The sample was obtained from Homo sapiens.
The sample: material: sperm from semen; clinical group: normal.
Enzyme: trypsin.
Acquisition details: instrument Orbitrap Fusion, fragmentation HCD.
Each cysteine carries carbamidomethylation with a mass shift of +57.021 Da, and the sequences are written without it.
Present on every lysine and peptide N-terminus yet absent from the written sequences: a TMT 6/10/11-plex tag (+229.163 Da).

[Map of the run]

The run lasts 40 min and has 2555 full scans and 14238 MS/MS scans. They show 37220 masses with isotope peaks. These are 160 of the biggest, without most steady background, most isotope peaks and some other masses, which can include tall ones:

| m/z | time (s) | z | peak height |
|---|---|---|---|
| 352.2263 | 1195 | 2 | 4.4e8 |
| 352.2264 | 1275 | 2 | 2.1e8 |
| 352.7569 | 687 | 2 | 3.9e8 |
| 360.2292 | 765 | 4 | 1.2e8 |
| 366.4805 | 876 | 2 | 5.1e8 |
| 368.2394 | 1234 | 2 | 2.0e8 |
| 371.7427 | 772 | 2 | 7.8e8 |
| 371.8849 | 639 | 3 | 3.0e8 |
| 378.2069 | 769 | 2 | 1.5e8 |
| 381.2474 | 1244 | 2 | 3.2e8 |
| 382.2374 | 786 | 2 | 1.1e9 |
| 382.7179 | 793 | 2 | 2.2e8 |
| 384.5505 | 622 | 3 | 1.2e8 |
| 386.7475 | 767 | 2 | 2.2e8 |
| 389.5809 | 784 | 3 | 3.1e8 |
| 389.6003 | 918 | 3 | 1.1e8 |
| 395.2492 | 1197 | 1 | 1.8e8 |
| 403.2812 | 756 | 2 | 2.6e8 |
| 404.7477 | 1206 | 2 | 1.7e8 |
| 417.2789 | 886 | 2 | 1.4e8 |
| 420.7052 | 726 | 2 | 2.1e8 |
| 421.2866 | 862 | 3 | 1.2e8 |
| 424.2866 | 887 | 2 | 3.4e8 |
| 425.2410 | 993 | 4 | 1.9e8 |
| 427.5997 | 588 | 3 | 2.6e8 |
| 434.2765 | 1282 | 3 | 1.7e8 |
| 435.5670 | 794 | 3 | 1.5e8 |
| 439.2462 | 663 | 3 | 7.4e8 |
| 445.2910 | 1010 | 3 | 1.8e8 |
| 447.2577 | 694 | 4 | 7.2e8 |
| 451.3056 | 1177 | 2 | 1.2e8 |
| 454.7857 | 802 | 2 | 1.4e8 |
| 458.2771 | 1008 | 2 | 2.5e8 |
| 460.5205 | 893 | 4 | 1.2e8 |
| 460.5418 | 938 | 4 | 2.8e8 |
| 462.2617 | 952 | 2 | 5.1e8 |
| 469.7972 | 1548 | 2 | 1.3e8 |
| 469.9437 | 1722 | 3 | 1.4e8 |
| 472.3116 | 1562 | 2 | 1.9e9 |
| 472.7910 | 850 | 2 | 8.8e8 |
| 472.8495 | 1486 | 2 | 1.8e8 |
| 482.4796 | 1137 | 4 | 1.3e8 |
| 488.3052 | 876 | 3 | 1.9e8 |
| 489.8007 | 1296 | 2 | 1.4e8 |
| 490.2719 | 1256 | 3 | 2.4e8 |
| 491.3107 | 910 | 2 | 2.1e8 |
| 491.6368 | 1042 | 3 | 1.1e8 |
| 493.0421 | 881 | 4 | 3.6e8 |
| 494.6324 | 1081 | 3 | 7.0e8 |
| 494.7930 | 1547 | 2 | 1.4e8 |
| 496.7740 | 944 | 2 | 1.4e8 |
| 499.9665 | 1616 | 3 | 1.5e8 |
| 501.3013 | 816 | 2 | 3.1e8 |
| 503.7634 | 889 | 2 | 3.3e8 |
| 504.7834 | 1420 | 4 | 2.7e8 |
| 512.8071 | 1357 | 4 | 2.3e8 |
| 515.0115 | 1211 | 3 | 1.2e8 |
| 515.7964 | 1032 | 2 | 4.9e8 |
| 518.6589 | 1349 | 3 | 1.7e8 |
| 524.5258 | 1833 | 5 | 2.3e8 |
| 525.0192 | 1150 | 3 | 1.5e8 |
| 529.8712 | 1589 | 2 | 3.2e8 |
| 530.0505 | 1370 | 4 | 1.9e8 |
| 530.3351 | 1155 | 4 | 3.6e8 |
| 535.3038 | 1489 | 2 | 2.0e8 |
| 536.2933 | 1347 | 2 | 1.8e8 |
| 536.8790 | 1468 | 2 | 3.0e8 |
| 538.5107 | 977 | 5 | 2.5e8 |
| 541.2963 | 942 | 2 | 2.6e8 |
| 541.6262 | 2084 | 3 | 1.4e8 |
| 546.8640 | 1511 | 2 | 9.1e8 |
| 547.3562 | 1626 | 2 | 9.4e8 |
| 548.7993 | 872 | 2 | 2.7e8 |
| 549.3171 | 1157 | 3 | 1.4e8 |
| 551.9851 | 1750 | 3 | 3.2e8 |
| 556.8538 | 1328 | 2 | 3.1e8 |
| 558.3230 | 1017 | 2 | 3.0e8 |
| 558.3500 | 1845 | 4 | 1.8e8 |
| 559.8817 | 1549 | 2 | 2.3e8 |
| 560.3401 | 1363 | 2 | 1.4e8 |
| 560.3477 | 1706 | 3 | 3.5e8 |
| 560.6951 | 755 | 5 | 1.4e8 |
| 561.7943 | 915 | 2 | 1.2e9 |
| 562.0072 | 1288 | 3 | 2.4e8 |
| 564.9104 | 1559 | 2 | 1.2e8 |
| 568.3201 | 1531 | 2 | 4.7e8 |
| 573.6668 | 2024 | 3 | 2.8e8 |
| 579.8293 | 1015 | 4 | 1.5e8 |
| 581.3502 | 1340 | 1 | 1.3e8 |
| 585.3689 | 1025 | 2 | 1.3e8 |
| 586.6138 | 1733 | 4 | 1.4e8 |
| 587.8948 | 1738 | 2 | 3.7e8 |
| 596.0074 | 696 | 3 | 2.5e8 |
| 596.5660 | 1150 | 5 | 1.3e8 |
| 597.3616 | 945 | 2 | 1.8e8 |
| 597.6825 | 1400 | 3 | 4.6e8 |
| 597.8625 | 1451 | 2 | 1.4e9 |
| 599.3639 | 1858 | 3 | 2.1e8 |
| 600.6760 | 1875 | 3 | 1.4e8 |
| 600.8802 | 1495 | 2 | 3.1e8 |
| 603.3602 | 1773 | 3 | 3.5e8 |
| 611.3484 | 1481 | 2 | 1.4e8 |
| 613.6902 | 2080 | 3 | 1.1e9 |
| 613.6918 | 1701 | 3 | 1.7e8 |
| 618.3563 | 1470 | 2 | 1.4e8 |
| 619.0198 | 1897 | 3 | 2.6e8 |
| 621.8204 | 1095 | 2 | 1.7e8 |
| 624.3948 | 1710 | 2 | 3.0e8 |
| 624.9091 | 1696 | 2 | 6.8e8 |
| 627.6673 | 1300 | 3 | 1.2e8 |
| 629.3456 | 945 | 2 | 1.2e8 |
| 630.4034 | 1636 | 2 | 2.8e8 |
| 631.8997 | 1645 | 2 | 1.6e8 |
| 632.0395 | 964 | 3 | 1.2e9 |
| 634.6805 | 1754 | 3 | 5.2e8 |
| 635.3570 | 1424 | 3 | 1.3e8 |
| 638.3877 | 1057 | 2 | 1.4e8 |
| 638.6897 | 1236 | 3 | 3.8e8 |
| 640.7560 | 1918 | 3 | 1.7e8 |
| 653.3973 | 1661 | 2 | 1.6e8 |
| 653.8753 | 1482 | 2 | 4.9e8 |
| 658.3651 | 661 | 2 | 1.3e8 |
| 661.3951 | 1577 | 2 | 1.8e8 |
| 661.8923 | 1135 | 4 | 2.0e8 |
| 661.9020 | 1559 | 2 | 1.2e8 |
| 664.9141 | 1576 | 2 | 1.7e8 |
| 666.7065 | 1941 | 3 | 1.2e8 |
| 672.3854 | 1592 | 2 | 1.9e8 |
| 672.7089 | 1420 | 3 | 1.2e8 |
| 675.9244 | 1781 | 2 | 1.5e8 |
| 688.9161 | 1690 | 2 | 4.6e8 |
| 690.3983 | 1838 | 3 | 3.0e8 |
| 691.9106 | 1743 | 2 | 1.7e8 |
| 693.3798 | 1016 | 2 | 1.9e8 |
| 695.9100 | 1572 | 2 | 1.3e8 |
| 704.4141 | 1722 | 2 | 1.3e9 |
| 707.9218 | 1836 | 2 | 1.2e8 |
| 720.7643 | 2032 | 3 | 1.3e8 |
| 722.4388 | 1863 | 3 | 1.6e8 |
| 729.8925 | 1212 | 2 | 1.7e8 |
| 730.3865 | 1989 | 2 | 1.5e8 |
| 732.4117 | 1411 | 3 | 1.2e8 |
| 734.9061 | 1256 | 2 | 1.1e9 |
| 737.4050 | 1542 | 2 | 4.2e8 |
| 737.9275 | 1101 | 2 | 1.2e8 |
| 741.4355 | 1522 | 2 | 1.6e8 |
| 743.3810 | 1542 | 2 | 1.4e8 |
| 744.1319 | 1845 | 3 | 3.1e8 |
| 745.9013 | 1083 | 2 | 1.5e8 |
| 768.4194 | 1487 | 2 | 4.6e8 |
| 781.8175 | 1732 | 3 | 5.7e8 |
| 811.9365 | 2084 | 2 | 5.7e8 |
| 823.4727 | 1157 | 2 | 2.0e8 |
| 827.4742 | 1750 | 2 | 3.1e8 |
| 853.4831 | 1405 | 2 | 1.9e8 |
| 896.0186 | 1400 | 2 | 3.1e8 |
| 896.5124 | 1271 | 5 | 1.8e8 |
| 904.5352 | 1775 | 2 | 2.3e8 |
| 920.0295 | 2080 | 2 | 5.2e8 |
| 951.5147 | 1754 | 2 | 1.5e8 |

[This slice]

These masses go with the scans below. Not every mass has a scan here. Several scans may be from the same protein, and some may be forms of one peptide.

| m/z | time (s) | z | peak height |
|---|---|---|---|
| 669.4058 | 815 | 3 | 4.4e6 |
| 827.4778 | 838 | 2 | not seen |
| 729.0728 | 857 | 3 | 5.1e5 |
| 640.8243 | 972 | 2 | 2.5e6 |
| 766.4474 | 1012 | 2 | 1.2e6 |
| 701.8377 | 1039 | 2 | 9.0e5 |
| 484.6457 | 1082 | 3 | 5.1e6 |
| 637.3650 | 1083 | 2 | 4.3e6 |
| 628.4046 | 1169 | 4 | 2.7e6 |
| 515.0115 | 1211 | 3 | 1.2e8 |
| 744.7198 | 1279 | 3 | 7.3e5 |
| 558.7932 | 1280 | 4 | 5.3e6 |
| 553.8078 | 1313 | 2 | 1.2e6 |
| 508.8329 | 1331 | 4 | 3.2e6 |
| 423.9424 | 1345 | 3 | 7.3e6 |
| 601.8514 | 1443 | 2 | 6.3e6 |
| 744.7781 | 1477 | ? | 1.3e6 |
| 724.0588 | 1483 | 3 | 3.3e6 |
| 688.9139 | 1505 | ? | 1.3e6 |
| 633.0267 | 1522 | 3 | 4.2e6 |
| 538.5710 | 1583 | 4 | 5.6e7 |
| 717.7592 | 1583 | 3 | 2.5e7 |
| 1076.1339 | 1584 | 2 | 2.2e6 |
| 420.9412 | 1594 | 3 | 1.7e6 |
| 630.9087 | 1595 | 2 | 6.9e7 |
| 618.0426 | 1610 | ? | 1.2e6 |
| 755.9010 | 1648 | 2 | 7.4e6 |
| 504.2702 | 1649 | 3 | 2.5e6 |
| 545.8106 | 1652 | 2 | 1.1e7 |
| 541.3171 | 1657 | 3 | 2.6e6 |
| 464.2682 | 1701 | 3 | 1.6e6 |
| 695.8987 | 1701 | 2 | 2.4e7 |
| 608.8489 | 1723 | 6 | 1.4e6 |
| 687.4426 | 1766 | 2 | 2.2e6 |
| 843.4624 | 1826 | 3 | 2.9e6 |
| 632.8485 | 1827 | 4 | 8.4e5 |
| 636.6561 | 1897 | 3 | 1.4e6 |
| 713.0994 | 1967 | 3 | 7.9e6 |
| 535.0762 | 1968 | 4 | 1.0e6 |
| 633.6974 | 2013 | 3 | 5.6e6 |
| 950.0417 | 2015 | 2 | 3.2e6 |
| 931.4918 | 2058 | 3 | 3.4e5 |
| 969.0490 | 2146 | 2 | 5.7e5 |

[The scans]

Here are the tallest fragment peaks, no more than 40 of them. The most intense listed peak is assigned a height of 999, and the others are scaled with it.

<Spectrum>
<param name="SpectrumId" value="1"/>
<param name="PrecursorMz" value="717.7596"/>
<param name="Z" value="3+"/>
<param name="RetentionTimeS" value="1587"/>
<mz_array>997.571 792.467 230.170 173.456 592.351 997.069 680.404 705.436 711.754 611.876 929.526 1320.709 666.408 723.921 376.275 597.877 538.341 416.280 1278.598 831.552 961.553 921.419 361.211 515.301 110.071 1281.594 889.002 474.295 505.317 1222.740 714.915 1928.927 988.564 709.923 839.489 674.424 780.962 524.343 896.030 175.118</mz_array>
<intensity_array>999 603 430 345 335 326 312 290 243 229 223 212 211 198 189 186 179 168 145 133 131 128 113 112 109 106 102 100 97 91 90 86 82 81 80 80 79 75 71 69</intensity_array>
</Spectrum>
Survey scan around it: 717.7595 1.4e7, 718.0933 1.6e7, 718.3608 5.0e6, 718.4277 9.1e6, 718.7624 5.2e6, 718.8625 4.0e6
Candidate sequences:
1. MIKPFFHSLSEK | 99%
Peak labels: 792.47 -> y5; 230.17 -> whole tag; 592.35 -> y3; 680.40 -> b7^2; 705.44 -> y4; 711.75 -> p-H2O^3; 611.88 -> b6^2; 929.53 -> y6; 1320.71 -> y9; 723.92 -> b8^2; 376.28 -> y1; 538.34 -> b5^2; 416.28 -> b3^2; 831.55 -> b3; 361.21 -> b1; 110.07 -> imm H; 474.30 -> b2; 505.32 -> y2; 1222.74 -> b6; 714.92 -> b8-H2O^2; 839.49 -> y10^2; 896.03 -> y11^2

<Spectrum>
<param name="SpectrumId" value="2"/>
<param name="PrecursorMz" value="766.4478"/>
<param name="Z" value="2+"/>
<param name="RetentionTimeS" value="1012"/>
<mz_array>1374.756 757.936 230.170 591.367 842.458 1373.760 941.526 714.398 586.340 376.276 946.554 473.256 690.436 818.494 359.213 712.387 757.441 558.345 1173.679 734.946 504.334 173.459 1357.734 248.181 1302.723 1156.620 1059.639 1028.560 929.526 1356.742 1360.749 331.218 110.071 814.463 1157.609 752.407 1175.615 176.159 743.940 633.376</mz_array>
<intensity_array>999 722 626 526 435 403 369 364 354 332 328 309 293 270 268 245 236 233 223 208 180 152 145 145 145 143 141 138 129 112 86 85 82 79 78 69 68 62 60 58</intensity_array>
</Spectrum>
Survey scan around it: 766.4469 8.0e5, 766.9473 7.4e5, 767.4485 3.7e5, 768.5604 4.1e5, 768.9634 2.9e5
Candidate sequences:
1. ENIQQVSQK | 99%
Peak labels: 757.94 -> p-NH3^2; 230.17 -> whole tag; 591.37 -> y3; 842.46 -> b5; 941.53 -> b6; 714.40 -> b4; 586.34 -> b3; 376.28 -> y1; 946.55 -> y6; 473.26 -> b2; 690.44 -> y4; 818.49 -> y5; 359.21 -> b1; 757.44 -> p-H2O^2; 558.35 -> a3; 1173.68 -> y8; 504.33 -> y2; 1156.62 -> b8; 1059.64 -> y7; 1028.56 -> b7; 929.53 -> y6-NH3; 331.22 -> a1; 814.46 -> a5

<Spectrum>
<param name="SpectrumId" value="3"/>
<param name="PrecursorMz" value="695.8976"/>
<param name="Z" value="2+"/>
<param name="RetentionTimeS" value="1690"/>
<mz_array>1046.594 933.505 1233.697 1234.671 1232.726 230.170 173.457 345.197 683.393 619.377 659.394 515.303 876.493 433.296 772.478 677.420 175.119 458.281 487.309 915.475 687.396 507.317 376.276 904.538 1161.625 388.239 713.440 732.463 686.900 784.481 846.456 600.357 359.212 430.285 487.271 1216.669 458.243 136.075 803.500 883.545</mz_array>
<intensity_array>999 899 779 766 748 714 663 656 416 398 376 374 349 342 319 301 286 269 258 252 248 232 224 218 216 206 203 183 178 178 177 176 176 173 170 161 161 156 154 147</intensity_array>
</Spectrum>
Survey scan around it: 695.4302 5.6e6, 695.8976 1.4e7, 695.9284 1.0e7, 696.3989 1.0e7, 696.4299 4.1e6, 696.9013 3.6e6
Candidate sequences:
1. DLGPAYSILGR | 99%
Peak labels: 1046.59 -> y10; 230.17 -> whole tag; 345.20 -> b1; 683.39 -> b5; 515.30 -> b3; 876.49 -> y8; 175.12 -> y1; 458.28 -> b2; 487.31 -> a3; 915.48 -> b7-H2O; 846.46 -> b6; 430.29 -> a2; 1216.67 -> b10; 136.08 -> imm Y

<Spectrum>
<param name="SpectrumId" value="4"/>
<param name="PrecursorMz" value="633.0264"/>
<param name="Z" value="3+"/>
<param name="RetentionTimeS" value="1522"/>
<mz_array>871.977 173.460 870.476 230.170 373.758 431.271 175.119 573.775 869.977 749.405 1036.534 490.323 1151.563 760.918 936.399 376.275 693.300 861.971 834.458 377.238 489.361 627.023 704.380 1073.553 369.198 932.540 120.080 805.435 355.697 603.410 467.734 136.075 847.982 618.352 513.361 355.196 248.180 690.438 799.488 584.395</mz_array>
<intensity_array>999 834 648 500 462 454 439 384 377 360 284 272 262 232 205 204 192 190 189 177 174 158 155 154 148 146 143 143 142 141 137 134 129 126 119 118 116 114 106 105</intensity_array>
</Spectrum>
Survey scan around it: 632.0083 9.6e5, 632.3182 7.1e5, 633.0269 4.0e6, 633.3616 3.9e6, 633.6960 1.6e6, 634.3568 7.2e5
Candidate sequences:
1. FILSCADDKTLR | 99%
Peak labels: 230.17 -> whole tag; 373.76 -> y4^2; 431.27 -> y5^2; 175.12 -> y1; 1036.53 -> b7; 490.32 -> b2; 1151.56 -> b8; 760.92 -> y11^2; 861.97 -> b11^2; 377.24 -> b1; 627.02 -> p-H2O^3; 704.38 -> y10^2; 120.08 -> imm F; 805.44 -> b10^2; 603.41 -> b3; 690.44 -> b4

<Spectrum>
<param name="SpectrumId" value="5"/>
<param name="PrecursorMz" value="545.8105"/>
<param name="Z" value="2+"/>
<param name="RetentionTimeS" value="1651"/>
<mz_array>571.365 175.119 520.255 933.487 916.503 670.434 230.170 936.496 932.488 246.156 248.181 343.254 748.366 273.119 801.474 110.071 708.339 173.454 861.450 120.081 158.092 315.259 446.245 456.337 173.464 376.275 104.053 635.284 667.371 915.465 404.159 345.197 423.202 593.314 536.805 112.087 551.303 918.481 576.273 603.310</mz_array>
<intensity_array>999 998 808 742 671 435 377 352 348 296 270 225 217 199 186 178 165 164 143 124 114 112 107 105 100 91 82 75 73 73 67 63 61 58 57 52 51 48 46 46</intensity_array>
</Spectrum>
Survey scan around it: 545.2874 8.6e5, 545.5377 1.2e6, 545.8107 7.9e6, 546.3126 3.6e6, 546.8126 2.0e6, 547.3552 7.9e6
Candidate sequences:
1. LLDVMDR | 99%
Peak labels: 571.37 -> b3; 175.12 -> y1; 520.26 -> y4; 916.50 -> b6; 670.43 -> b4; 230.17 -> whole tag; 343.25 -> b1; 748.37 -> y6; 273.12 -> y2-NH3; 801.47 -> b5; 158.09 -> y1-NH3; 315.26 -> a1; 456.34 -> b2; 104.05 -> imm M; 635.28 -> y5; 404.16 -> y3-NH3; 536.81 -> p-H2O^2; 112.09 -> imm R-NH3

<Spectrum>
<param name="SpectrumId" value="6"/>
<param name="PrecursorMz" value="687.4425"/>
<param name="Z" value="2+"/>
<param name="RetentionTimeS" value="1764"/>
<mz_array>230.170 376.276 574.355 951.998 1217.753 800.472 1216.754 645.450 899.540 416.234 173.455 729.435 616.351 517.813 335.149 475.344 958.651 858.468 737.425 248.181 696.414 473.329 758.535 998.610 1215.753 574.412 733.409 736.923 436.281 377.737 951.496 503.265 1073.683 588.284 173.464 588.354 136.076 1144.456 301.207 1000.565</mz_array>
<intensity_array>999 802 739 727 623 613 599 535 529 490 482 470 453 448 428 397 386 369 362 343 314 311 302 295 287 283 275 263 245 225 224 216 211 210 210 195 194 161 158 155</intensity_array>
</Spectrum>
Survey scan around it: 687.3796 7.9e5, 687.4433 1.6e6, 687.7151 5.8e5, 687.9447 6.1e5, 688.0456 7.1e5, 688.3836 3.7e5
Candidate sequences:
1. ADSLLAVVK | 99%
Peak labels: 230.17 -> whole tag; 376.28 -> y1; 800.47 -> b6; 645.45 -> y4; 899.54 -> b7; 416.23 -> b2; 729.44 -> b5; 616.35 -> b4; 475.34 -> y2; 958.65 -> y7; 758.54 -> y5; 998.61 -> b8; 574.41 -> y3; 503.27 -> b3; 1073.68 -> y8; 588.35 -> a4; 301.21 -> b1

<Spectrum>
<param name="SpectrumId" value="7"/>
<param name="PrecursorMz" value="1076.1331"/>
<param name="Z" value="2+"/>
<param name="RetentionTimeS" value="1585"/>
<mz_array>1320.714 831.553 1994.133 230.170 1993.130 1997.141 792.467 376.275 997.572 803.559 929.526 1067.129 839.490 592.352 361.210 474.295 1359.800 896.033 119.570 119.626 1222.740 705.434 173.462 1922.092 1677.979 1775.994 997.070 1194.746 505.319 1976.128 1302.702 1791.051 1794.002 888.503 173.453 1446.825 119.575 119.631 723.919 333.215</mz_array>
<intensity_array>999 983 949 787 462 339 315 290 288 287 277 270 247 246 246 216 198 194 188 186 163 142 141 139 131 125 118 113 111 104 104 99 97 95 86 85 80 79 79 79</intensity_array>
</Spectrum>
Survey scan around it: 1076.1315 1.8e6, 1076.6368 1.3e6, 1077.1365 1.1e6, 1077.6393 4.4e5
The same neutral mass as scan 1, in a different charge state and at about the same time. Shared peaks include scan 1's y2, y3, y4, y5, y6, y9, y10^2 and y11^2.
Candidate sequences:
1. MIKPFFHSLSEK | 99%
Peak labels: 1320.71 -> y9; 831.55 -> b3; 230.17 -> whole tag; 792.47 -> y5; 376.28 -> y1; 803.56 -> a3; 929.53 -> y6; 1067.13 -> p-H2O^2; 839.49 -> y10^2; 592.35 -> y3; 361.21 -> b1; 474.30 -> b2; 1359.80 -> b7; 896.03 -> y11^2; 1222.74 -> b6; 705.43 -> y4; 1677.98 -> y10; 1775.99 -> b11; 1194.75 -> a6; 505.32 -> y2; 1302.70 -> y9-H2O; 1791.05 -> y11; 888.50 -> b11^2; 1446.83 -> b8; 723.92 -> b8^2; 333.22 -> a1

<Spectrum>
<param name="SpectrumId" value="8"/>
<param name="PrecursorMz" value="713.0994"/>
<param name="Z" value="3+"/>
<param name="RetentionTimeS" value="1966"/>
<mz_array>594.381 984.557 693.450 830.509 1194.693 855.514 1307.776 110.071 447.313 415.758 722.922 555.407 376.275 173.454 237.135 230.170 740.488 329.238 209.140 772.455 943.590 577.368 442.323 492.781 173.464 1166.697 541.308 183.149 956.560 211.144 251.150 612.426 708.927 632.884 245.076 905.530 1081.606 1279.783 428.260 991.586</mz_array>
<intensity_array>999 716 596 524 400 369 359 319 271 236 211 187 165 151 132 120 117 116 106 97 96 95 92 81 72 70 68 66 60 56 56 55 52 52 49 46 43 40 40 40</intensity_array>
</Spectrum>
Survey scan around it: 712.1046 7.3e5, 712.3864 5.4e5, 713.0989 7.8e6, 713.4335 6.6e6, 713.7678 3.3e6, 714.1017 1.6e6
Candidate sequences:
1. VLLGQDEPLIHVFAK | 99%
Peak labels: 594.38 -> y3; 984.56 -> b7; 693.45 -> y4; 830.51 -> y5; 1194.69 -> b9; 855.51 -> b6; 1307.78 -> b10; 110.07 -> imm H; 447.31 -> y2; 415.76 -> y5^2; 722.92 -> b11^2; 555.41 -> b3; 376.28 -> y1; 237.14 -> int(HV); 230.17 -> whole tag; 740.49 -> b5; 329.24 -> b1; 209.14 -> int(HV-CO); 772.46 -> b12^2; 943.59 -> y6; 577.37 -> y8^2; 442.32 -> b2; 1166.70 -> a9; 183.15 -> int(PL-CO); 956.56 -> a7; 211.14 -> int(PL); 251.15 -> int(IH); 612.43 -> b4; 632.88 -> y9-H2O^2; 245.08 -> int(DE); 1081.61 -> b8; 1279.78 -> a10

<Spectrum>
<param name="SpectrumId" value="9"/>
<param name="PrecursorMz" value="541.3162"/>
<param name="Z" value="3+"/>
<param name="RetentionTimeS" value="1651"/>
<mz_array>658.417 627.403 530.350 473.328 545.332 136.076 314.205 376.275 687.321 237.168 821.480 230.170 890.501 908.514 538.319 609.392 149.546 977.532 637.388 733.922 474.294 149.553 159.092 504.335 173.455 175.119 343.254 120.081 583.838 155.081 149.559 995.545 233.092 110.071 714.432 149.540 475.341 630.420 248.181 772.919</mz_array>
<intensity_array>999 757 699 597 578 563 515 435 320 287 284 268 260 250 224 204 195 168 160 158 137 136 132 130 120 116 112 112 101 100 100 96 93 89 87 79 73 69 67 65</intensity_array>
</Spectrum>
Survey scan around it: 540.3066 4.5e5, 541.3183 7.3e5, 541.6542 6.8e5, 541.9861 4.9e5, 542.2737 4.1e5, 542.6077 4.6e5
Candidate sequences:
1. IMALYSSPGPK | 99%
Peak labels: 658.42 -> b4; 627.40 -> y4; 530.35 -> y3; 473.33 -> y2; 545.33 -> b3; 136.08 -> imm Y; 314.21 -> y4^2; 376.28 -> y1; 237.17 -> y2^2; 821.48 -> b5; 230.17 -> whole tag; 890.50 -> b6-H2O; 908.51 -> b6; 609.39 -> y4-H2O; 977.53 -> b7-H2O; 474.29 -> b2; 343.25 -> b1; 155.08 -> int(PG); 995.55 -> b7; 714.43 -> y5; 630.42 -> a4

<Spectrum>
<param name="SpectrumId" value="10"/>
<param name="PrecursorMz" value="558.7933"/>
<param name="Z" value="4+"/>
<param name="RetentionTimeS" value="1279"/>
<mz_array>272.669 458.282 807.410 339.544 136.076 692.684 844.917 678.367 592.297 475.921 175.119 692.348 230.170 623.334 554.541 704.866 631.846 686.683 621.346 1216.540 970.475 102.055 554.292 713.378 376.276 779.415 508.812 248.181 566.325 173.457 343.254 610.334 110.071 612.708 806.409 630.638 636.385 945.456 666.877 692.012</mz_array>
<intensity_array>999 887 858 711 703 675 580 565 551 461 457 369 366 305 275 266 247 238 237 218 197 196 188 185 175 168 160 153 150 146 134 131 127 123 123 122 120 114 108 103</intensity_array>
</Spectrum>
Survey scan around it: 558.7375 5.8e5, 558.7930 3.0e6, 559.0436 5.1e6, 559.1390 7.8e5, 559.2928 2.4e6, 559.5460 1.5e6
Candidate sequences:
1. IDYGEYMDKN[+0.9840]NVRR | 95%
Peak labels: 272.67 -> y4^2; 458.28 -> b2; 807.41 -> b5; 339.54 -> y6^3; 136.08 -> imm Y; 844.92 -> b10^2; 678.37 -> b4; 592.30 -> y12^3; 475.92 -> y9^3; 175.12 -> y1; 230.17 -> whole tag; 623.33 -> y8-NH3^2; 554.54 -> p-NH3^4; 704.87 -> y9-NH3^2; 631.85 -> y8^2; 686.68 -> b13^3; 621.35 -> b3; 1216.54 -> b8; 970.48 -> b6; 102.06 -> imm E; 554.29 -> p-H2O^4; 713.38 -> y9^2; 779.42 -> a5; 508.81 -> y6^2; 566.33 -> y7^2; 343.25 -> b1; 806.41 -> y11^2; 630.64 -> y13^3; 945.46 -> y13^2

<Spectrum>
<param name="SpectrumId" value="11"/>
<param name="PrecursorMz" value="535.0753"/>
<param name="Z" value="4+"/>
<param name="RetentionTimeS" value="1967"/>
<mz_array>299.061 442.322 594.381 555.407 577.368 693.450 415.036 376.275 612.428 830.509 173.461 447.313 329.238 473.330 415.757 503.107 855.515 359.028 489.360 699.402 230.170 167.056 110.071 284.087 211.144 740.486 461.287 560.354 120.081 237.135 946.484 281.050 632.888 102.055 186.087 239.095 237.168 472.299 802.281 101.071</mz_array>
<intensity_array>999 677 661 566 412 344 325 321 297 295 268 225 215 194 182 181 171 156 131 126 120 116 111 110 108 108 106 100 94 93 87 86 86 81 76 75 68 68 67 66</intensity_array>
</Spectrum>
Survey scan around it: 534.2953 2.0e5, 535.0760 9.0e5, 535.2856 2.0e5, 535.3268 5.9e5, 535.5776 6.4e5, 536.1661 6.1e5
The same neutral mass as scan 8, in a different charge state and at about the same time. Shared peaks include scan 8's b6, y1, y2, y3, y4, y5, y5^2 and y8^2.
Candidate sequences:
1. VLLGQDEPLIHVFAK | 99%
Peak labels: 442.32 -> b2; 594.38 -> y3; 555.41 -> b3; 577.37 -> y8^2; 693.45 -> y4; 376.28 -> y1; 612.43 -> b4; 830.51 -> y5; 447.31 -> y2; 329.24 -> b1; 415.76 -> y5^2; 855.52 -> b6; 699.40 -> y10^2; 230.17 -> whole tag; 110.07 -> imm H; 211.14 -> int(PL); 740.49 -> b5; 461.29 -> int(PLIH); 560.35 -> int(PLIHV); 120.08 -> imm F; 237.14 -> int(HV); 632.89 -> y9-H2O^2; 102.06 -> imm E; 186.09 -> int(GQ); 472.30 -> y6^2; 101.07 -> imm Q

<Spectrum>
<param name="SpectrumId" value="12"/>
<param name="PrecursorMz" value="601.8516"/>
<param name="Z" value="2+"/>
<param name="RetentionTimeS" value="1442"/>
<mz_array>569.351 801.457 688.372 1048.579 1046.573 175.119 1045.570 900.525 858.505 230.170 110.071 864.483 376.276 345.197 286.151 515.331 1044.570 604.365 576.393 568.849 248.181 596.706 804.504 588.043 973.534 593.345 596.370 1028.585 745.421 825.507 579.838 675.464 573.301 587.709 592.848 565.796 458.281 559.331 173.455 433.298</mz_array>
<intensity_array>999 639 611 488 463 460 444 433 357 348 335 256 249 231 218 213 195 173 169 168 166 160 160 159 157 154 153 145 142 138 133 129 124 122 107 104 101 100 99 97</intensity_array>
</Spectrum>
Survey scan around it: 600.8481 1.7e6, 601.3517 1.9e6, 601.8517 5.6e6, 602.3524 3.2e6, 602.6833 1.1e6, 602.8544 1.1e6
Candidate sequences:
1. DLTELVQR | 99%
Peak labels: 801.46 -> b5; 688.37 -> b4; 175.12 -> y1; 900.53 -> b6; 858.51 -> y7; 230.17 -> whole tag; 345.20 -> b1; 286.15 -> y2-NH3; 515.33 -> y4; 593.35 -> p-H2O^2 iso1; 1028.59 -> b7; 745.42 -> y6; 592.85 -> p-H2O^2; 458.28 -> b2; 559.33 -> b3

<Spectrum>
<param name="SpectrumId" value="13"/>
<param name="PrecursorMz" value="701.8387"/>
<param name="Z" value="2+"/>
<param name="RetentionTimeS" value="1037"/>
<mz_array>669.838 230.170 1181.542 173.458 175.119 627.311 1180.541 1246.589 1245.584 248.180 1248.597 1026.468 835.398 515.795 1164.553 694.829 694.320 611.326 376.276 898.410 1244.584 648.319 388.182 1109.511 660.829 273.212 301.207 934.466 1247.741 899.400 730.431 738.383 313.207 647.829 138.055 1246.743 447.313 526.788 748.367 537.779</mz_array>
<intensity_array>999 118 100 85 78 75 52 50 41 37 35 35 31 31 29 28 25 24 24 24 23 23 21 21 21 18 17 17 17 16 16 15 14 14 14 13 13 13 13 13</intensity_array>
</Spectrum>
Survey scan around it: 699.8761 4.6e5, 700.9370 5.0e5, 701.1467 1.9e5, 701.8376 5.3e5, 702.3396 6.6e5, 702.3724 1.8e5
Candidate sequences:
1. M[+15.9949]QCFSVTER | 90%
Peak labels: 669.84 -> p-CH4SO^2; 230.17 -> whole tag; 175.12 -> y1; 1026.47 -> y8; 835.40 -> b5-CH4SO; 1164.55 -> b8-CH4SO; 898.41 -> y7; 388.18 -> y3-NH3; 934.47 -> b6-CH4SO; 899.40 -> b5; 738.38 -> y6; 748.37 -> b4-CH4SO

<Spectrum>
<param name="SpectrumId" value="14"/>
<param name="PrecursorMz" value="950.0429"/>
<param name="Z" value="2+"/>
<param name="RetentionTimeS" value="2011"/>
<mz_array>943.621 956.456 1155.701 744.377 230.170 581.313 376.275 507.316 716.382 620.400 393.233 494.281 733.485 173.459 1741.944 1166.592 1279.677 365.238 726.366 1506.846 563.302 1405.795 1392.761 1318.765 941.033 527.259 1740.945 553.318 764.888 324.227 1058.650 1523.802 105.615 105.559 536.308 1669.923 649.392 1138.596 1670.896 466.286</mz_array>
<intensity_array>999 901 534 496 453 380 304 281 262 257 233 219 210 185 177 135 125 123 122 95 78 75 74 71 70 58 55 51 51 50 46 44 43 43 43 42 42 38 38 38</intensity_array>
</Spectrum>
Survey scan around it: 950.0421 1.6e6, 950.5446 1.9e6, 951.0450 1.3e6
Candidate sequences:
1. YTSYPDPILLMK | 99%
Peak labels: 943.62 -> y6; 956.46 -> b6; 1155.70 -> y8; 744.38 -> b4; 230.17 -> whole tag; 581.31 -> b3; 376.28 -> y1; 507.32 -> y2; 716.38 -> a4; 620.40 -> y3; 393.23 -> b1; 494.28 -> b2; 733.49 -> y4; 1166.59 -> b8; 1279.68 -> b9; 365.24 -> a1; 726.37 -> b4-H2O; 1506.85 -> y11; 563.30 -> b3-H2O; 1405.80 -> y10; 1392.76 -> b10; 1318.77 -> y9; 941.03 -> p-H2O^2; 553.32 -> a3; 324.23 -> int(PIL); 1058.65 -> y7; 1523.80 -> b11; 536.31 -> int(PDPIL); 649.39 -> int(PDPILL); 1138.60 -> a8; 466.29 -> a2

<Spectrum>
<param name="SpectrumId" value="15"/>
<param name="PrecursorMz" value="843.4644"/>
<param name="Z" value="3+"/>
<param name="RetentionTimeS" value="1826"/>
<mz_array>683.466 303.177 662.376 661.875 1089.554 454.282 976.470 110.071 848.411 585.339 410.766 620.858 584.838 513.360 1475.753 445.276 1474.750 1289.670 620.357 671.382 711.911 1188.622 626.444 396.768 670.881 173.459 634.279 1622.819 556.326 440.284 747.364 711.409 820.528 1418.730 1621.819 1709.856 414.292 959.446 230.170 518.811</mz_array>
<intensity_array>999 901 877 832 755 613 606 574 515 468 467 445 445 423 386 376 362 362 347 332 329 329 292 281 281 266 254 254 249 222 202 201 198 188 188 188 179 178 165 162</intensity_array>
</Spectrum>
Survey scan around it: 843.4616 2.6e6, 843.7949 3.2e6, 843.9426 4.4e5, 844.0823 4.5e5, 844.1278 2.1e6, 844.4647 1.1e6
Candidate sequences:
1. IAVIGHSFGGATVIQTLSEDQR | 99%
Peak labels: 683.47 -> b5; 303.18 -> y2; 662.38 -> b12-H2O^2 iso1; 661.88 -> b12-H2O^2; 1089.55 -> y9; 454.28 -> b7^2; 976.47 -> y8; 110.07 -> imm H; 848.41 -> y7; 585.34 -> b10^2 iso1; 410.77 -> b6^2; 620.86 -> b11^2 iso1; 584.84 -> b10^2; 513.36 -> b3; 1475.75 -> y14 iso1; 445.28 -> b7-H2O^2; 1474.75 -> y14; 1289.67 -> y11; 620.36 -> b11^2; 671.38 -> b12^2 iso1; 711.91 -> b13-H2O^2 iso1; 1188.62 -> y10; 626.44 -> b4; 670.88 -> b12^2; 634.28 -> y5; 1622.82 -> y15 iso1; 556.33 -> b9^2; 747.36 -> y6; 711.41 -> b13-H2O^2; 820.53 -> b6; 1621.82 -> y15; 414.29 -> b2; 959.45 -> y8-NH3; 230.17 -> whole tag; 518.81 -> b8-H2O^2

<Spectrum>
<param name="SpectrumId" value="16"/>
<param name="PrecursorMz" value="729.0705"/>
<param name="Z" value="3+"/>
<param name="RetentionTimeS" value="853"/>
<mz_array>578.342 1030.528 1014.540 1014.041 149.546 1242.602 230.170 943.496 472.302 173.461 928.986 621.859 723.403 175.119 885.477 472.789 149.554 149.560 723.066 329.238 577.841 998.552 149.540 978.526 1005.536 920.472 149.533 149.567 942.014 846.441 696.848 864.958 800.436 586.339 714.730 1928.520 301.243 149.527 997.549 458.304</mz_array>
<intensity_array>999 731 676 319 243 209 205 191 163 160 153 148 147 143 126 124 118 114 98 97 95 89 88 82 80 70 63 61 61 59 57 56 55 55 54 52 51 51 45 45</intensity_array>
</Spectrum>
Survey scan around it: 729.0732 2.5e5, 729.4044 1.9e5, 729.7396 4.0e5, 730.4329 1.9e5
Candidate sequences:
1. VQEKPDSPGGSTQIQR | 99%
Peak labels: 578.34 -> b6^2; 1030.53 -> y10; 1242.60 -> y12; 230.17 -> whole tag; 943.50 -> y9; 472.30 -> b4^2; 928.99 -> y15^2; 621.86 -> b7^2; 723.40 -> p-H2O^3 iso1; 175.12 -> y1; 885.48 -> b13^2; 723.07 -> p-H2O^3; 329.24 -> b1; 920.47 -> y15-NH3^2; 942.01 -> b14^2; 846.44 -> y8; 864.96 -> y14^2; 800.44 -> y13^2; 586.34 -> b3; 301.24 -> a1

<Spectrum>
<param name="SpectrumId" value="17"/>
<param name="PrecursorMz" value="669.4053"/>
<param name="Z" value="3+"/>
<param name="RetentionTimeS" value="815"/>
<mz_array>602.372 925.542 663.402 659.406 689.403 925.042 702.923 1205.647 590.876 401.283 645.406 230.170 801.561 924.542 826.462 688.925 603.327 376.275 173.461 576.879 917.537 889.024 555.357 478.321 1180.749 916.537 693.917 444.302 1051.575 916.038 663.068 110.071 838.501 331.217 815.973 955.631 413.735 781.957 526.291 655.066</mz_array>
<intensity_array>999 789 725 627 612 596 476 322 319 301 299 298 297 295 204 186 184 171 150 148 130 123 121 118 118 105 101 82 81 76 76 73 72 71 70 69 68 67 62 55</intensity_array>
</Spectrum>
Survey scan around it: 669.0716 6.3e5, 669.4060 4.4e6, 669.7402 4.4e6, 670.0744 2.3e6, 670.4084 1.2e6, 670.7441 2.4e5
Candidate sequences:
1. TLKPGPGAHSPEK | 99%
Peak labels: 602.37 -> y3; 663.40 -> p-H2O^3; 659.41 -> b9^2; 689.40 -> y4; 702.92 -> b10^2; 1205.65 -> y10; 590.88 -> b8^2; 401.28 -> b3^2; 230.17 -> whole tag; 801.56 -> b3; 826.46 -> y5; 603.33 -> y10^2; 376.28 -> y1; 555.36 -> b7^2; 478.32 -> b5^2; 1180.75 -> b8; 693.92 -> b10-H2O^2; 444.30 -> b2; 1051.58 -> y8; 110.07 -> imm H; 838.50 -> y12^2; 331.22 -> b1; 815.97 -> b12^2; 955.63 -> b5; 413.74 -> y5^2; 781.96 -> y11^2; 526.29 -> y8^2

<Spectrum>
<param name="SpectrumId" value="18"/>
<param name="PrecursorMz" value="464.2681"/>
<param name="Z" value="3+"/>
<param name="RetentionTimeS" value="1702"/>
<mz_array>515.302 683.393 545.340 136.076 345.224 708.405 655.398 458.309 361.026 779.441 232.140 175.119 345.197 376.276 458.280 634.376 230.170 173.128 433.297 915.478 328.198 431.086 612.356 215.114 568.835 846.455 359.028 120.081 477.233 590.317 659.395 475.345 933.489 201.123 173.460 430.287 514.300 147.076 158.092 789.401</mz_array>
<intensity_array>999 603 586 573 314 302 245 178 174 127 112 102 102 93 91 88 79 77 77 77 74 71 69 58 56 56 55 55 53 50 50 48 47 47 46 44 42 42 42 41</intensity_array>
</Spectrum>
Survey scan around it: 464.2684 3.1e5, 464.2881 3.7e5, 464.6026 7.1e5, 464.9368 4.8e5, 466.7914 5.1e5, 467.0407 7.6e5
Same neutral mass as scan 3, at another charge and at about the same time. Shared peaks include that scan's b1, b2, b3, b5, b6 and y1.
Candidate sequences:
1. DLGPAYSILGR | 99%
Peak labels: 515.30 -> b3; 683.39 -> b5; 545.34 -> y5; 136.08 -> imm Y; 345.22 -> y3; 708.41 -> y6; 655.40 -> a5; 458.31 -> y4; 779.44 -> y7; 232.14 -> y2; 175.12 -> y1; 345.20 -> b1; 458.28 -> b2; 230.17 -> whole tag; 173.13 -> int(SI-CO); 915.48 -> b7-H2O; 328.20 -> y3-NH3; 612.36 -> b4; 215.11 -> y2-NH3; 846.46 -> b6; 933.49 -> b7; 201.12 -> int(SI); 430.29 -> a2; 158.09 -> y1-NH3

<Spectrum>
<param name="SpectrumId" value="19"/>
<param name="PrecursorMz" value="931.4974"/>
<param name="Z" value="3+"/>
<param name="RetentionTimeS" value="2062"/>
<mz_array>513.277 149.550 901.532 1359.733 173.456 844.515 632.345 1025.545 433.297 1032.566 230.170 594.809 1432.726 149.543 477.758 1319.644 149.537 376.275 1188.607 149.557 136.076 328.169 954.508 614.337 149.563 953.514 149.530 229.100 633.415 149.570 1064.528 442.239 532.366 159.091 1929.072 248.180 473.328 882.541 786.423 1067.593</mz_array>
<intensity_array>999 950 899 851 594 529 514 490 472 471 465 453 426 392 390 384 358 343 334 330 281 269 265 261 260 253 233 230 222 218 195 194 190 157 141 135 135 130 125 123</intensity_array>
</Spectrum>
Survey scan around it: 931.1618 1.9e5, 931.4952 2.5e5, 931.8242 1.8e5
Candidate sequences:
1. VDSTPGPAAYMLPMVMGPNTVGK with an M+1 precursor | 99%
Peak labels: 901.53 -> y7; 1359.73 -> y11; 844.52 -> y6; 632.35 -> b4; 1025.55 -> b9; 433.30 -> y2; 1032.57 -> y8; 230.17 -> whole tag; 1432.73 -> b12; 1319.64 -> b11; 376.28 -> y1; 1188.61 -> b10; 136.08 -> imm Y; 328.17 -> int(PMV); 954.51 -> b8; 614.34 -> b4-H2O; 229.10 -> int(PM); 633.42 -> y4; 532.37 -> y3; 786.42 -> b6

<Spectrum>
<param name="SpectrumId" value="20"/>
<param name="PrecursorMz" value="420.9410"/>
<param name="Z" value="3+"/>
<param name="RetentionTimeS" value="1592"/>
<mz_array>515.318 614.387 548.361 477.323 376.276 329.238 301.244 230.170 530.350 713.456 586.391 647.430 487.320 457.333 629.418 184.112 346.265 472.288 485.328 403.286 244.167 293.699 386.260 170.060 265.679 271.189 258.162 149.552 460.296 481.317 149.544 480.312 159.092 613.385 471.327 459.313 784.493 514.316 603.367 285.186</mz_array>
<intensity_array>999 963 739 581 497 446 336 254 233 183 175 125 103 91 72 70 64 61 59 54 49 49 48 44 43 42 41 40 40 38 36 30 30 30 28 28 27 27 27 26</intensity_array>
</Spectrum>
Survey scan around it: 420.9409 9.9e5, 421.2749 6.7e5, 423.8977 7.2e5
Candidate sequences:
1. VWVVATK | 99%
Peak labels: 515.32 -> b2; 614.39 -> b3; 548.36 -> y3; 477.32 -> y2; 376.28 -> y1; 329.24 -> b1; 301.24 -> a1; 230.17 -> whole tag; 530.35 -> y3-H2O; 713.46 -> b4; 586.39 -> a3; 647.43 -> y4; 487.32 -> a2; 629.42 -> y4-H2O; 265.68 -> y3-H2O^2; 460.30 -> y2-NH3; 159.09 -> imm W; 459.31 -> y2-H2O; 784.49 -> b5

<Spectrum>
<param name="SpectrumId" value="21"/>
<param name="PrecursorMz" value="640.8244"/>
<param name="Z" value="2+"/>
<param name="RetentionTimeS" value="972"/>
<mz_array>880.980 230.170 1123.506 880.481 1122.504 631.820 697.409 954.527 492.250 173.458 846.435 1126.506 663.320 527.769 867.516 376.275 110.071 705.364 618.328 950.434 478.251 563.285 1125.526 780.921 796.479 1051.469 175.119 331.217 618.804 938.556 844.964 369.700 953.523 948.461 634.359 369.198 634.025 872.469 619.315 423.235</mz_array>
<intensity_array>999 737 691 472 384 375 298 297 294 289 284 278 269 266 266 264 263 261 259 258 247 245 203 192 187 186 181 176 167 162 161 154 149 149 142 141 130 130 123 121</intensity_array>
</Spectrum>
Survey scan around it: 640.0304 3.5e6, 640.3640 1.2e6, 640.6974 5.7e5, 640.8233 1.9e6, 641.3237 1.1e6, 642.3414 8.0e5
Candidate sequences:
1. TSAESWGTGR | 99%
Peak labels: 230.17 -> whole tag; 631.82 -> p-H2O^2; 663.32 -> y6; 705.36 -> b5; 618.33 -> b4; 950.43 -> y9; 175.12 -> y1; 331.22 -> b1; 948.46 -> b7

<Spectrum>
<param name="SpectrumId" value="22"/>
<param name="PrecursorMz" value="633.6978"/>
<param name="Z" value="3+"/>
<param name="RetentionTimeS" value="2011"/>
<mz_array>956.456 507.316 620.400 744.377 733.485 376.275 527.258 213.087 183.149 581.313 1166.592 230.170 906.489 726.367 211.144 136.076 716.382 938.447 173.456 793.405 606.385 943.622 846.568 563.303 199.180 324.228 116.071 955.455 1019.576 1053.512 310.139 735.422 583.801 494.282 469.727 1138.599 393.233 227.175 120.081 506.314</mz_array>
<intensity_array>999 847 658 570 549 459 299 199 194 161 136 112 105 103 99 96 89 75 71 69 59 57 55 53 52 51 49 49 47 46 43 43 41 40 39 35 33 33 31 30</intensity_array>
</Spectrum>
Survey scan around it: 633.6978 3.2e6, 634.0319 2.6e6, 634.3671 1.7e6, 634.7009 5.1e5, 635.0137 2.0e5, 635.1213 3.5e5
The same neutral mass as scan 14, at another charge and at about the same time. Shared peaks include that scan's b4, b6, b8, y1, y2, y3, y4 and y6.
Candidate sequences:
1. YTSYPDPILLMK | 99%
Peak labels: 956.46 -> b6; 507.32 -> y2; 620.40 -> y3; 744.38 -> b4; 733.49 -> y4; 376.28 -> y1; 213.09 -> int(PD); 183.15 -> int(PI-CO); 581.31 -> b3; 1166.59 -> b8; 230.17 -> whole tag; 726.37 -> b4-H2O; 211.14 -> int(PI); 136.08 -> imm Y; 716.38 -> a4; 938.45 -> b6-H2O; 943.62 -> y6; 846.57 -> y5; 563.30 -> b3-H2O; 199.18 -> int(IL-CO); 324.23 -> int(PIL); 1053.51 -> b7; 310.14 -> int(PDP); 494.28 -> b2; 1138.60 -> a8; 393.23 -> b1; 227.18 -> int(IL)

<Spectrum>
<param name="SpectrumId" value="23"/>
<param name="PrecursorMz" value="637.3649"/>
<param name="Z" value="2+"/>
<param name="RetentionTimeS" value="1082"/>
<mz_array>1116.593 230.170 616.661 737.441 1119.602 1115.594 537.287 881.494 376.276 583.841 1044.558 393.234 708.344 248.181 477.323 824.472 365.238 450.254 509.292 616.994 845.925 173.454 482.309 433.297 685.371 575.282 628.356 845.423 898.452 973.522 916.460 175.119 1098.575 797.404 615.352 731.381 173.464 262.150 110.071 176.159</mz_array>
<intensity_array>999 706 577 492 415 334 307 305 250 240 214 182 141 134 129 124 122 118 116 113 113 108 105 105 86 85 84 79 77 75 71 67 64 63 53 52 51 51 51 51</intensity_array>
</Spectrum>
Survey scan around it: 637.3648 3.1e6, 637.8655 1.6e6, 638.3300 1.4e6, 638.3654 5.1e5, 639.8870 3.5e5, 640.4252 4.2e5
Candidate sequences:
1. YGSPYTK | 99%
Peak labels: 230.17 -> whole tag; 737.44 -> y4; 537.29 -> b3; 881.49 -> y6; 376.28 -> y1; 393.23 -> b1; 477.32 -> y2; 824.47 -> y5; 365.24 -> a1; 450.25 -> b2; 509.29 -> a3; 628.36 -> p-H2O^2; 898.45 -> b6; 797.40 -> b5

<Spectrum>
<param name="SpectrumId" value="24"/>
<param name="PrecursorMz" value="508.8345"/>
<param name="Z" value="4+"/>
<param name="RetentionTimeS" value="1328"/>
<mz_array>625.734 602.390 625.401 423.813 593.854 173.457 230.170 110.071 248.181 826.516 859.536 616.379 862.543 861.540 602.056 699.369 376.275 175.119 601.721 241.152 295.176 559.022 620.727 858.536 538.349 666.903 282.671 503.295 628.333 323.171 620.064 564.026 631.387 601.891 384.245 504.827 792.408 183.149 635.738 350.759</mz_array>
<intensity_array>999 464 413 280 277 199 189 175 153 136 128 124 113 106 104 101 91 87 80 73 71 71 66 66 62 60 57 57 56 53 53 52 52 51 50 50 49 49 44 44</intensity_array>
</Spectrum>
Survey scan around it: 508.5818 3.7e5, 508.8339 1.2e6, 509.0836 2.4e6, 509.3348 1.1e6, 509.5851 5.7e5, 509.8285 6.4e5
Candidate sequences:
1. LKAWNDIKK | 99%
Peak labels: 423.81 -> y3^2; 593.85 -> b6^2; 230.17 -> whole tag; 376.28 -> y1; 538.35 -> y5^2; 666.90 -> y7^2; 564.03 -> y8^3; 631.39 -> y6^2; 350.76 -> b2^2

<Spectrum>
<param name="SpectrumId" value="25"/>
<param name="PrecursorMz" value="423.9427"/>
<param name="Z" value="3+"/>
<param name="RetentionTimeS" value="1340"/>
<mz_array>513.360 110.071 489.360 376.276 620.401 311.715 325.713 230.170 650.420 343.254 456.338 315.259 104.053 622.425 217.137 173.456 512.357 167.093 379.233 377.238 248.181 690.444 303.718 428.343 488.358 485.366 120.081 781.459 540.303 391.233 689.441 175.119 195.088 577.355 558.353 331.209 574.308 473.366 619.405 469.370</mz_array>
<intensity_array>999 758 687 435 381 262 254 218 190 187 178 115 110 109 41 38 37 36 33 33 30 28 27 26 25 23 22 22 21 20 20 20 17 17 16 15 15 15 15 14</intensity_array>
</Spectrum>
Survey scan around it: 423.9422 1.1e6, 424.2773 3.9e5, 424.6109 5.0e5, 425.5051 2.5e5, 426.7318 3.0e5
Candidate sequences:
1. IIGHMLK | 99%
Peak labels: 513.36 -> b3; 110.07 -> imm H; 489.36 -> y2; 376.28 -> y1; 620.40 -> y3; 325.71 -> b4^2; 230.17 -> whole tag; 650.42 -> b4; 343.25 -> b1; 456.34 -> b2; 315.26 -> a1; 104.05 -> imm M; 622.43 -> a4; 167.09 -> int(GH-CO); 379.23 -> y4^2; 428.34 -> a2; 485.37 -> a3; 781.46 -> b5; 391.23 -> b5^2; 195.09 -> int(GH)

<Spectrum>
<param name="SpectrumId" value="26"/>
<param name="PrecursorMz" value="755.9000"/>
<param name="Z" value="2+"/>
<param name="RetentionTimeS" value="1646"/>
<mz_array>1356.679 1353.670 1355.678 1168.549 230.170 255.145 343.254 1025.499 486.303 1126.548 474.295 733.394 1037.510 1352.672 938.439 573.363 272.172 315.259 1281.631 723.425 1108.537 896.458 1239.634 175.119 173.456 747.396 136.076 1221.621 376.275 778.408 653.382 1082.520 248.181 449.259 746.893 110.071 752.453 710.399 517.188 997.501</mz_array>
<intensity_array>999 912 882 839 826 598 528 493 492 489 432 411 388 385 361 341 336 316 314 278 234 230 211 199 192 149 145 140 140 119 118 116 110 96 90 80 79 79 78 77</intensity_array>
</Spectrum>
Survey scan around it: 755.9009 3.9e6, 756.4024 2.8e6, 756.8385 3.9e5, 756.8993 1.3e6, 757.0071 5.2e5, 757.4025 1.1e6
Candidate sequences:
1. LMVCYETLPR | 99%
Peak labels: 1168.55 -> y9; 230.17 -> whole tag; 255.15 -> y2-NH3; 343.25 -> b1; 1025.50 -> b6; 486.30 -> y4; 1126.55 -> b7; 474.30 -> b2; 733.39 -> b4; 1037.51 -> y8; 938.44 -> y7; 573.36 -> b3; 272.17 -> y2; 315.26 -> a1; 1108.54 -> b7-H2O; 896.46 -> b5; 1239.63 -> b8; 175.12 -> y1; 747.40 -> p-NH3^2; 136.08 -> imm Y; 1221.62 -> b8-H2O; 778.41 -> y6; 746.89 -> p-H2O^2; 997.50 -> a6

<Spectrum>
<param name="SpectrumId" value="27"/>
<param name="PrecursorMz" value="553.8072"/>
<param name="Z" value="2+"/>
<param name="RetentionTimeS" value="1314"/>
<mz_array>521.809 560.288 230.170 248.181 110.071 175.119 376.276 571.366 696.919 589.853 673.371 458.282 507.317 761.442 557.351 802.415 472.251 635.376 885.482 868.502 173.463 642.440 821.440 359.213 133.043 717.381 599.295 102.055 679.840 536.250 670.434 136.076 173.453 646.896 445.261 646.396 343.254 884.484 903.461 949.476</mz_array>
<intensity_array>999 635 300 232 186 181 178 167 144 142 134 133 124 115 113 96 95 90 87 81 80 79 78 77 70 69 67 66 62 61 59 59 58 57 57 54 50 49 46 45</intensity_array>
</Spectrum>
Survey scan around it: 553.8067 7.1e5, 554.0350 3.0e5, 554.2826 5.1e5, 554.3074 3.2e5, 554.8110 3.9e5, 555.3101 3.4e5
Relative to scan 5, the neutral mass is about 15.99 Da heavier. Recurring here: scan 5's b1, b3, b4 and y1. Shifted by that mass: that scan's y4 to 536.25.
Candidate sequences:
1. LLDVM[+15.9949]DR | 90%
Peak labels: 521.81 -> p-CH4SO^2; 230.17 -> whole tag; 175.12 -> y1; 571.37 -> b3; 472.25 -> y4-CH4SO; 868.50 -> b6-CH4SO; 642.44 -> a4; 536.25 -> y4; 670.43 -> b4; 343.25 -> b1

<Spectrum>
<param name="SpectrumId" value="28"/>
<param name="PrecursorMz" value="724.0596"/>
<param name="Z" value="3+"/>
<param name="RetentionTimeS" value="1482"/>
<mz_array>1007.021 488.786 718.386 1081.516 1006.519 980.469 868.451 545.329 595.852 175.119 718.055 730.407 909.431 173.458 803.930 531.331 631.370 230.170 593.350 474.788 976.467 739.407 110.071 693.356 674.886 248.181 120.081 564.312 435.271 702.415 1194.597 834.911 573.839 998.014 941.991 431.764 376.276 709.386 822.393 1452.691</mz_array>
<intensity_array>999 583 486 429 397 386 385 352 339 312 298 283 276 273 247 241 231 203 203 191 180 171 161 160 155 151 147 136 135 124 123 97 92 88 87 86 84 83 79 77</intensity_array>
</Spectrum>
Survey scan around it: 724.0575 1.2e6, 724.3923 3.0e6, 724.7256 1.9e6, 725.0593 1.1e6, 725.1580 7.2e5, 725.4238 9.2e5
Candidate sequences:
1. KMGSNLTASEEEFLR | 99%
Peak labels: 488.79 -> b5^2; 718.39 -> p-NH3^3; 1081.52 -> y9; 980.47 -> y8; 868.45 -> b12^2; 545.33 -> b6^2; 595.85 -> b7^2; 175.12 -> y1; 718.06 -> p-H2O^3; 730.41 -> b10-H2O^2; 909.43 -> y7; 803.93 -> b11^2; 631.37 -> b8^2; 230.17 -> whole tag; 739.41 -> b10^2; 693.36 -> y5; 674.89 -> b9^2; 120.08 -> imm F; 564.31 -> y4; 435.27 -> y3; 1194.60 -> y10; 941.99 -> b13^2; 431.76 -> b4^2; 822.39 -> y6; 1452.69 -> y13

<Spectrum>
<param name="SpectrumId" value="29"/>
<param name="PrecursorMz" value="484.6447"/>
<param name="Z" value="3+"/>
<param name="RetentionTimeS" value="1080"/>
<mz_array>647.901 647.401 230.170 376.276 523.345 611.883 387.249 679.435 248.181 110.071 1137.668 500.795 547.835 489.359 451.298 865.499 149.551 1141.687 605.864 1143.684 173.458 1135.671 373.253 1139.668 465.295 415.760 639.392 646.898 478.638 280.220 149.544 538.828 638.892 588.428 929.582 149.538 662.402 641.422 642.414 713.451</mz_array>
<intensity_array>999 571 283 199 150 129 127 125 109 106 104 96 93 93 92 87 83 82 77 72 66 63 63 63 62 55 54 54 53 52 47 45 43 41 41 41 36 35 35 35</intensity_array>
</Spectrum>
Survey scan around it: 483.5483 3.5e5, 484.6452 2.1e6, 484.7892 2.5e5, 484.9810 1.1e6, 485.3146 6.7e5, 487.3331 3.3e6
Candidate sequences:
1. KGEGVFK | 99%
Peak labels: 230.17 -> whole tag; 376.28 -> y1; 523.35 -> y2; 387.25 -> b3^2; 679.44 -> y4; 865.50 -> y6; 465.30 -> b5^2; 415.76 -> b4^2; 478.64 -> p-H2O^3; 538.83 -> b6^2; 929.58 -> b5; 662.40 -> y4-NH3

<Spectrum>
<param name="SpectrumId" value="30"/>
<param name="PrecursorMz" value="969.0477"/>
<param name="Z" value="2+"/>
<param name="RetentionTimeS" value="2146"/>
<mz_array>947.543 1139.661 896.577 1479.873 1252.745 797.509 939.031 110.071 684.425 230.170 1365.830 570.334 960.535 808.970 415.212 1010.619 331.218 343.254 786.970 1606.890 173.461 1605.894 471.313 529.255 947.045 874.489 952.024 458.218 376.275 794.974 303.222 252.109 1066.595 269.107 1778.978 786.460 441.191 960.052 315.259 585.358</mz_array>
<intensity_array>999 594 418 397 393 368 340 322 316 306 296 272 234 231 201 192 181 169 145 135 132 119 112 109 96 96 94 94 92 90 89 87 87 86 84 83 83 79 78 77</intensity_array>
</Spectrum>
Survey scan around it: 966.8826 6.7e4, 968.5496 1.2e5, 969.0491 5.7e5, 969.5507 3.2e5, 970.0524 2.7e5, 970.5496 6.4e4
Candidate sequences: none found

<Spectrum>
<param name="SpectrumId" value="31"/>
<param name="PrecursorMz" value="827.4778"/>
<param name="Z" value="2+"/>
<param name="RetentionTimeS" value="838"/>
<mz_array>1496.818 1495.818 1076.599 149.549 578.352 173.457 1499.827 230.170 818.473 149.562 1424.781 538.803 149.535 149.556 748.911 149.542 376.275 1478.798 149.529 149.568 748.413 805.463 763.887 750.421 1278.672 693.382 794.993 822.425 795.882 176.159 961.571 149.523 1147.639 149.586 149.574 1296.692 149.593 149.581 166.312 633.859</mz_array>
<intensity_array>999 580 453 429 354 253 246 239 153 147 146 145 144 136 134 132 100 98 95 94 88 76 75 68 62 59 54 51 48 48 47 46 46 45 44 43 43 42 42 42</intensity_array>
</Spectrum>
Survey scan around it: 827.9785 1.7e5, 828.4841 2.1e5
Candidate sequences:
1. GTSKEDAMK | 99%
Peak labels: 1076.60 -> b6; 578.35 -> y3; 230.17 -> whole tag; 818.47 -> p-H2O^2; 538.80 -> b6^2; 376.28 -> y1; 1278.67 -> b8; 693.38 -> y4; 822.43 -> y5; 961.57 -> b5; 1147.64 -> b7; 633.86 -> y7^2

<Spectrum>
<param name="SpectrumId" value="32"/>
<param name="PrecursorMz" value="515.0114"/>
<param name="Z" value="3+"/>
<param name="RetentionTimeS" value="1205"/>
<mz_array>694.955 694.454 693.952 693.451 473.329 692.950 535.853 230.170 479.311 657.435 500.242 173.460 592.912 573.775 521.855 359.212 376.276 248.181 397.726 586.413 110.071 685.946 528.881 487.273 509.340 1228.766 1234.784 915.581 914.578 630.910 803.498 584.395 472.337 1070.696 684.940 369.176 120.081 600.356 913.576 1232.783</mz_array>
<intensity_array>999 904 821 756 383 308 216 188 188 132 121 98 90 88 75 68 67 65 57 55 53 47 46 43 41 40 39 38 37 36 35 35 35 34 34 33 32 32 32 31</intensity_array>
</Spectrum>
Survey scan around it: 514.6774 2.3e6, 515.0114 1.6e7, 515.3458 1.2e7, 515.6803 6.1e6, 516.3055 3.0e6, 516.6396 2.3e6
Candidate sequences:
1. Q[+0.9840]KQIIPK | 50%
2. EIQLKPK | 40%
3. Q[+0.9840]QKIIPK | 5%
Peak labels (best match): 473.33 -> y2; 535.85 -> b5^2; 230.17 -> whole tag; 479.31 -> b4^2; 592.91 -> y6^2; 359.21 -> b1; 376.28 -> y1; 586.41 -> y3; 509.34 -> p-NH3^3; 584.40 -> y6-NH3^2; 1070.70 -> b5

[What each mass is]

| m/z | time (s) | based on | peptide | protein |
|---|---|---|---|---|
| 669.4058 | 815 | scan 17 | TLKPGPGAHSPEK | CIMAP1A |
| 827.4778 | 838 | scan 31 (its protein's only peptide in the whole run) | GTSKEDAMK | DBI (rests on one peptide) |
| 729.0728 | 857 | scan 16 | VQEKPDSPGGSTQIQR | MYO9B |
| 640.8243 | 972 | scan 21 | TSAESWGTGR | RPL4 |
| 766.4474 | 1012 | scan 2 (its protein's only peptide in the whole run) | ENIQQVSQK | OXR1 (rests on one peptide) |
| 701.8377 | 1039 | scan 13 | M[+15.9949]QCFSVTER | GAS6 |
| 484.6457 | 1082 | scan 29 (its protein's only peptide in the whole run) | KGEGVFK | BBS7 (rests on one peptide) |
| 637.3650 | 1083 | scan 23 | YGSPYTK | GAS6 |
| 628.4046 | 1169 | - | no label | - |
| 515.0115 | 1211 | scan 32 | Q[+0.9840]KQIIPK (only a guess) | MYO9B, if the peptide is right |
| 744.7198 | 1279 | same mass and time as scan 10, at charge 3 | IDYGEYMDKN[+0.9840]NVRR | SSBP1 |
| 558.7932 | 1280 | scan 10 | IDYGEYMDKN[+0.9840]NVRR | SSBP1 |
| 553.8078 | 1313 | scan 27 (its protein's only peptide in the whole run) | LLDVM[+15.9949]DR | IRF6 (rests on one peptide) |
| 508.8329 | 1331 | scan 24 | LKAWNDIKK | RPL4 |
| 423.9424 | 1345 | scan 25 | IIGHMLK | PLA2G7 |
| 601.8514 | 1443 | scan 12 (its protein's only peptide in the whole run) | DLTELVQR | FUT8 (rests on one peptide) |
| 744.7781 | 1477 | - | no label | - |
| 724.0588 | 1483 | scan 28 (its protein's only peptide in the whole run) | KMGSNLTASEEEFLR | CTNNBIP1 (rests on one peptide) |
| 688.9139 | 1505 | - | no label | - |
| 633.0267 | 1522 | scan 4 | FILSCADDKTLR | PAFAH1B1 |
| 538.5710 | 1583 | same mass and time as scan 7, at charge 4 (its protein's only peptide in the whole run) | MIKPFFHSLSEK | TXN (rests on one peptide) |
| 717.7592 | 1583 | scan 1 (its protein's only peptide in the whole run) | MIKPFFHSLSEK | TXN (rests on one peptide) |
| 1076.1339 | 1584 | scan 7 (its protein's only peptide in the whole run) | MIKPFFHSLSEK | TXN (rests on one peptide) |
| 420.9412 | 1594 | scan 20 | VWVVATK | PAFAH1B1 |
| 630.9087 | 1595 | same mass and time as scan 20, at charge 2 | VWVVATK | PAFAH1B1 |
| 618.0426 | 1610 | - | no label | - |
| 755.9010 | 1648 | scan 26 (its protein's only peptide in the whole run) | LMVCYETLPR | SPAG8 (rests on one peptide) |
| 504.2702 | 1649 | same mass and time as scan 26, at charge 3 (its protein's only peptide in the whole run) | LMVCYETLPR | SPAG8 (rests on one peptide) |
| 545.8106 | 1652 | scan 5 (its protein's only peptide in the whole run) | LLDVMDR | IRF6 (rests on one peptide) |
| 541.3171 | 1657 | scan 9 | IMALYSSPGPK | CIMAP1A |
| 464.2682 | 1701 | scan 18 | DLGPAYSILGR | CIMAP1A |
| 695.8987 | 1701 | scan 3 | DLGPAYSILGR | CIMAP1A |
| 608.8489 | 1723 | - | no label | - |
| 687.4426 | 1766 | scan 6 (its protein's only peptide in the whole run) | ADSLLAVVK | SAFB (or a close relative) (rests on one peptide) |
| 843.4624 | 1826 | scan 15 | IAVIGHSFGGATVIQTLSEDQR | PLA2G7 |
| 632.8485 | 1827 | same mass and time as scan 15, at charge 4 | IAVIGHSFGGATVIQTLSEDQR | PLA2G7 |
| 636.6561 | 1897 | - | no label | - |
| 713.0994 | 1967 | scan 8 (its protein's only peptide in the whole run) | VLLGQDEPLIHVFAK | PSMG3 (rests on one peptide) |
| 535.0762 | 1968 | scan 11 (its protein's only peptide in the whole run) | VLLGQDEPLIHVFAK | PSMG3 (rests on one peptide) |
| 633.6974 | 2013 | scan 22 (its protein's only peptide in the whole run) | YTSYPDPILLMK | TNFSF10 (rests on one peptide) |
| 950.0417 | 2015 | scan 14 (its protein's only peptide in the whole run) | YTSYPDPILLMK | TNFSF10 (rests on one peptide) |
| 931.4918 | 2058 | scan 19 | VDSTPGPAAYMLPMVMGPNTVGK with an M+1 precursor | CIMAP1A |
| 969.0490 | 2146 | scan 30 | no label | - |

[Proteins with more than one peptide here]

- Scans 3, 9, 17, 18 and 19: 4 peptides of Ciliary microtubule associated protein 1A (CIMAP1A, Q96PU9). These scans cover residues 19-29, 82-92, 133-155 and 213-225 of its 254 residues.
- Scans 4 and 20: 2 peptides of Platelet-activating factor acetylhydrolase IB subunit beta (PAFAH1B1, P43034). These scans cover residues 260-266 and 352-363 of its 410 residues.
- Scans 13 and 23: 2 peptides of Growth arrest-specific protein 6 (GAS6, Q14393). These scans cover residues 99-105 and 468-476 of its 678 residues.
- Scans 15 and 25: 2 peptides of Platelet-activating factor acetylhydrolase (PLA2G7, Q13093). These scans cover residues 267-288 and 364-370 of its 441 residues.
- Scans 21 and 24: 2 peptides of Large ribosomal subunit protein uL4 (RPL4, P36578). These scans cover residues 62-71 and 174-182 of its 427 residues.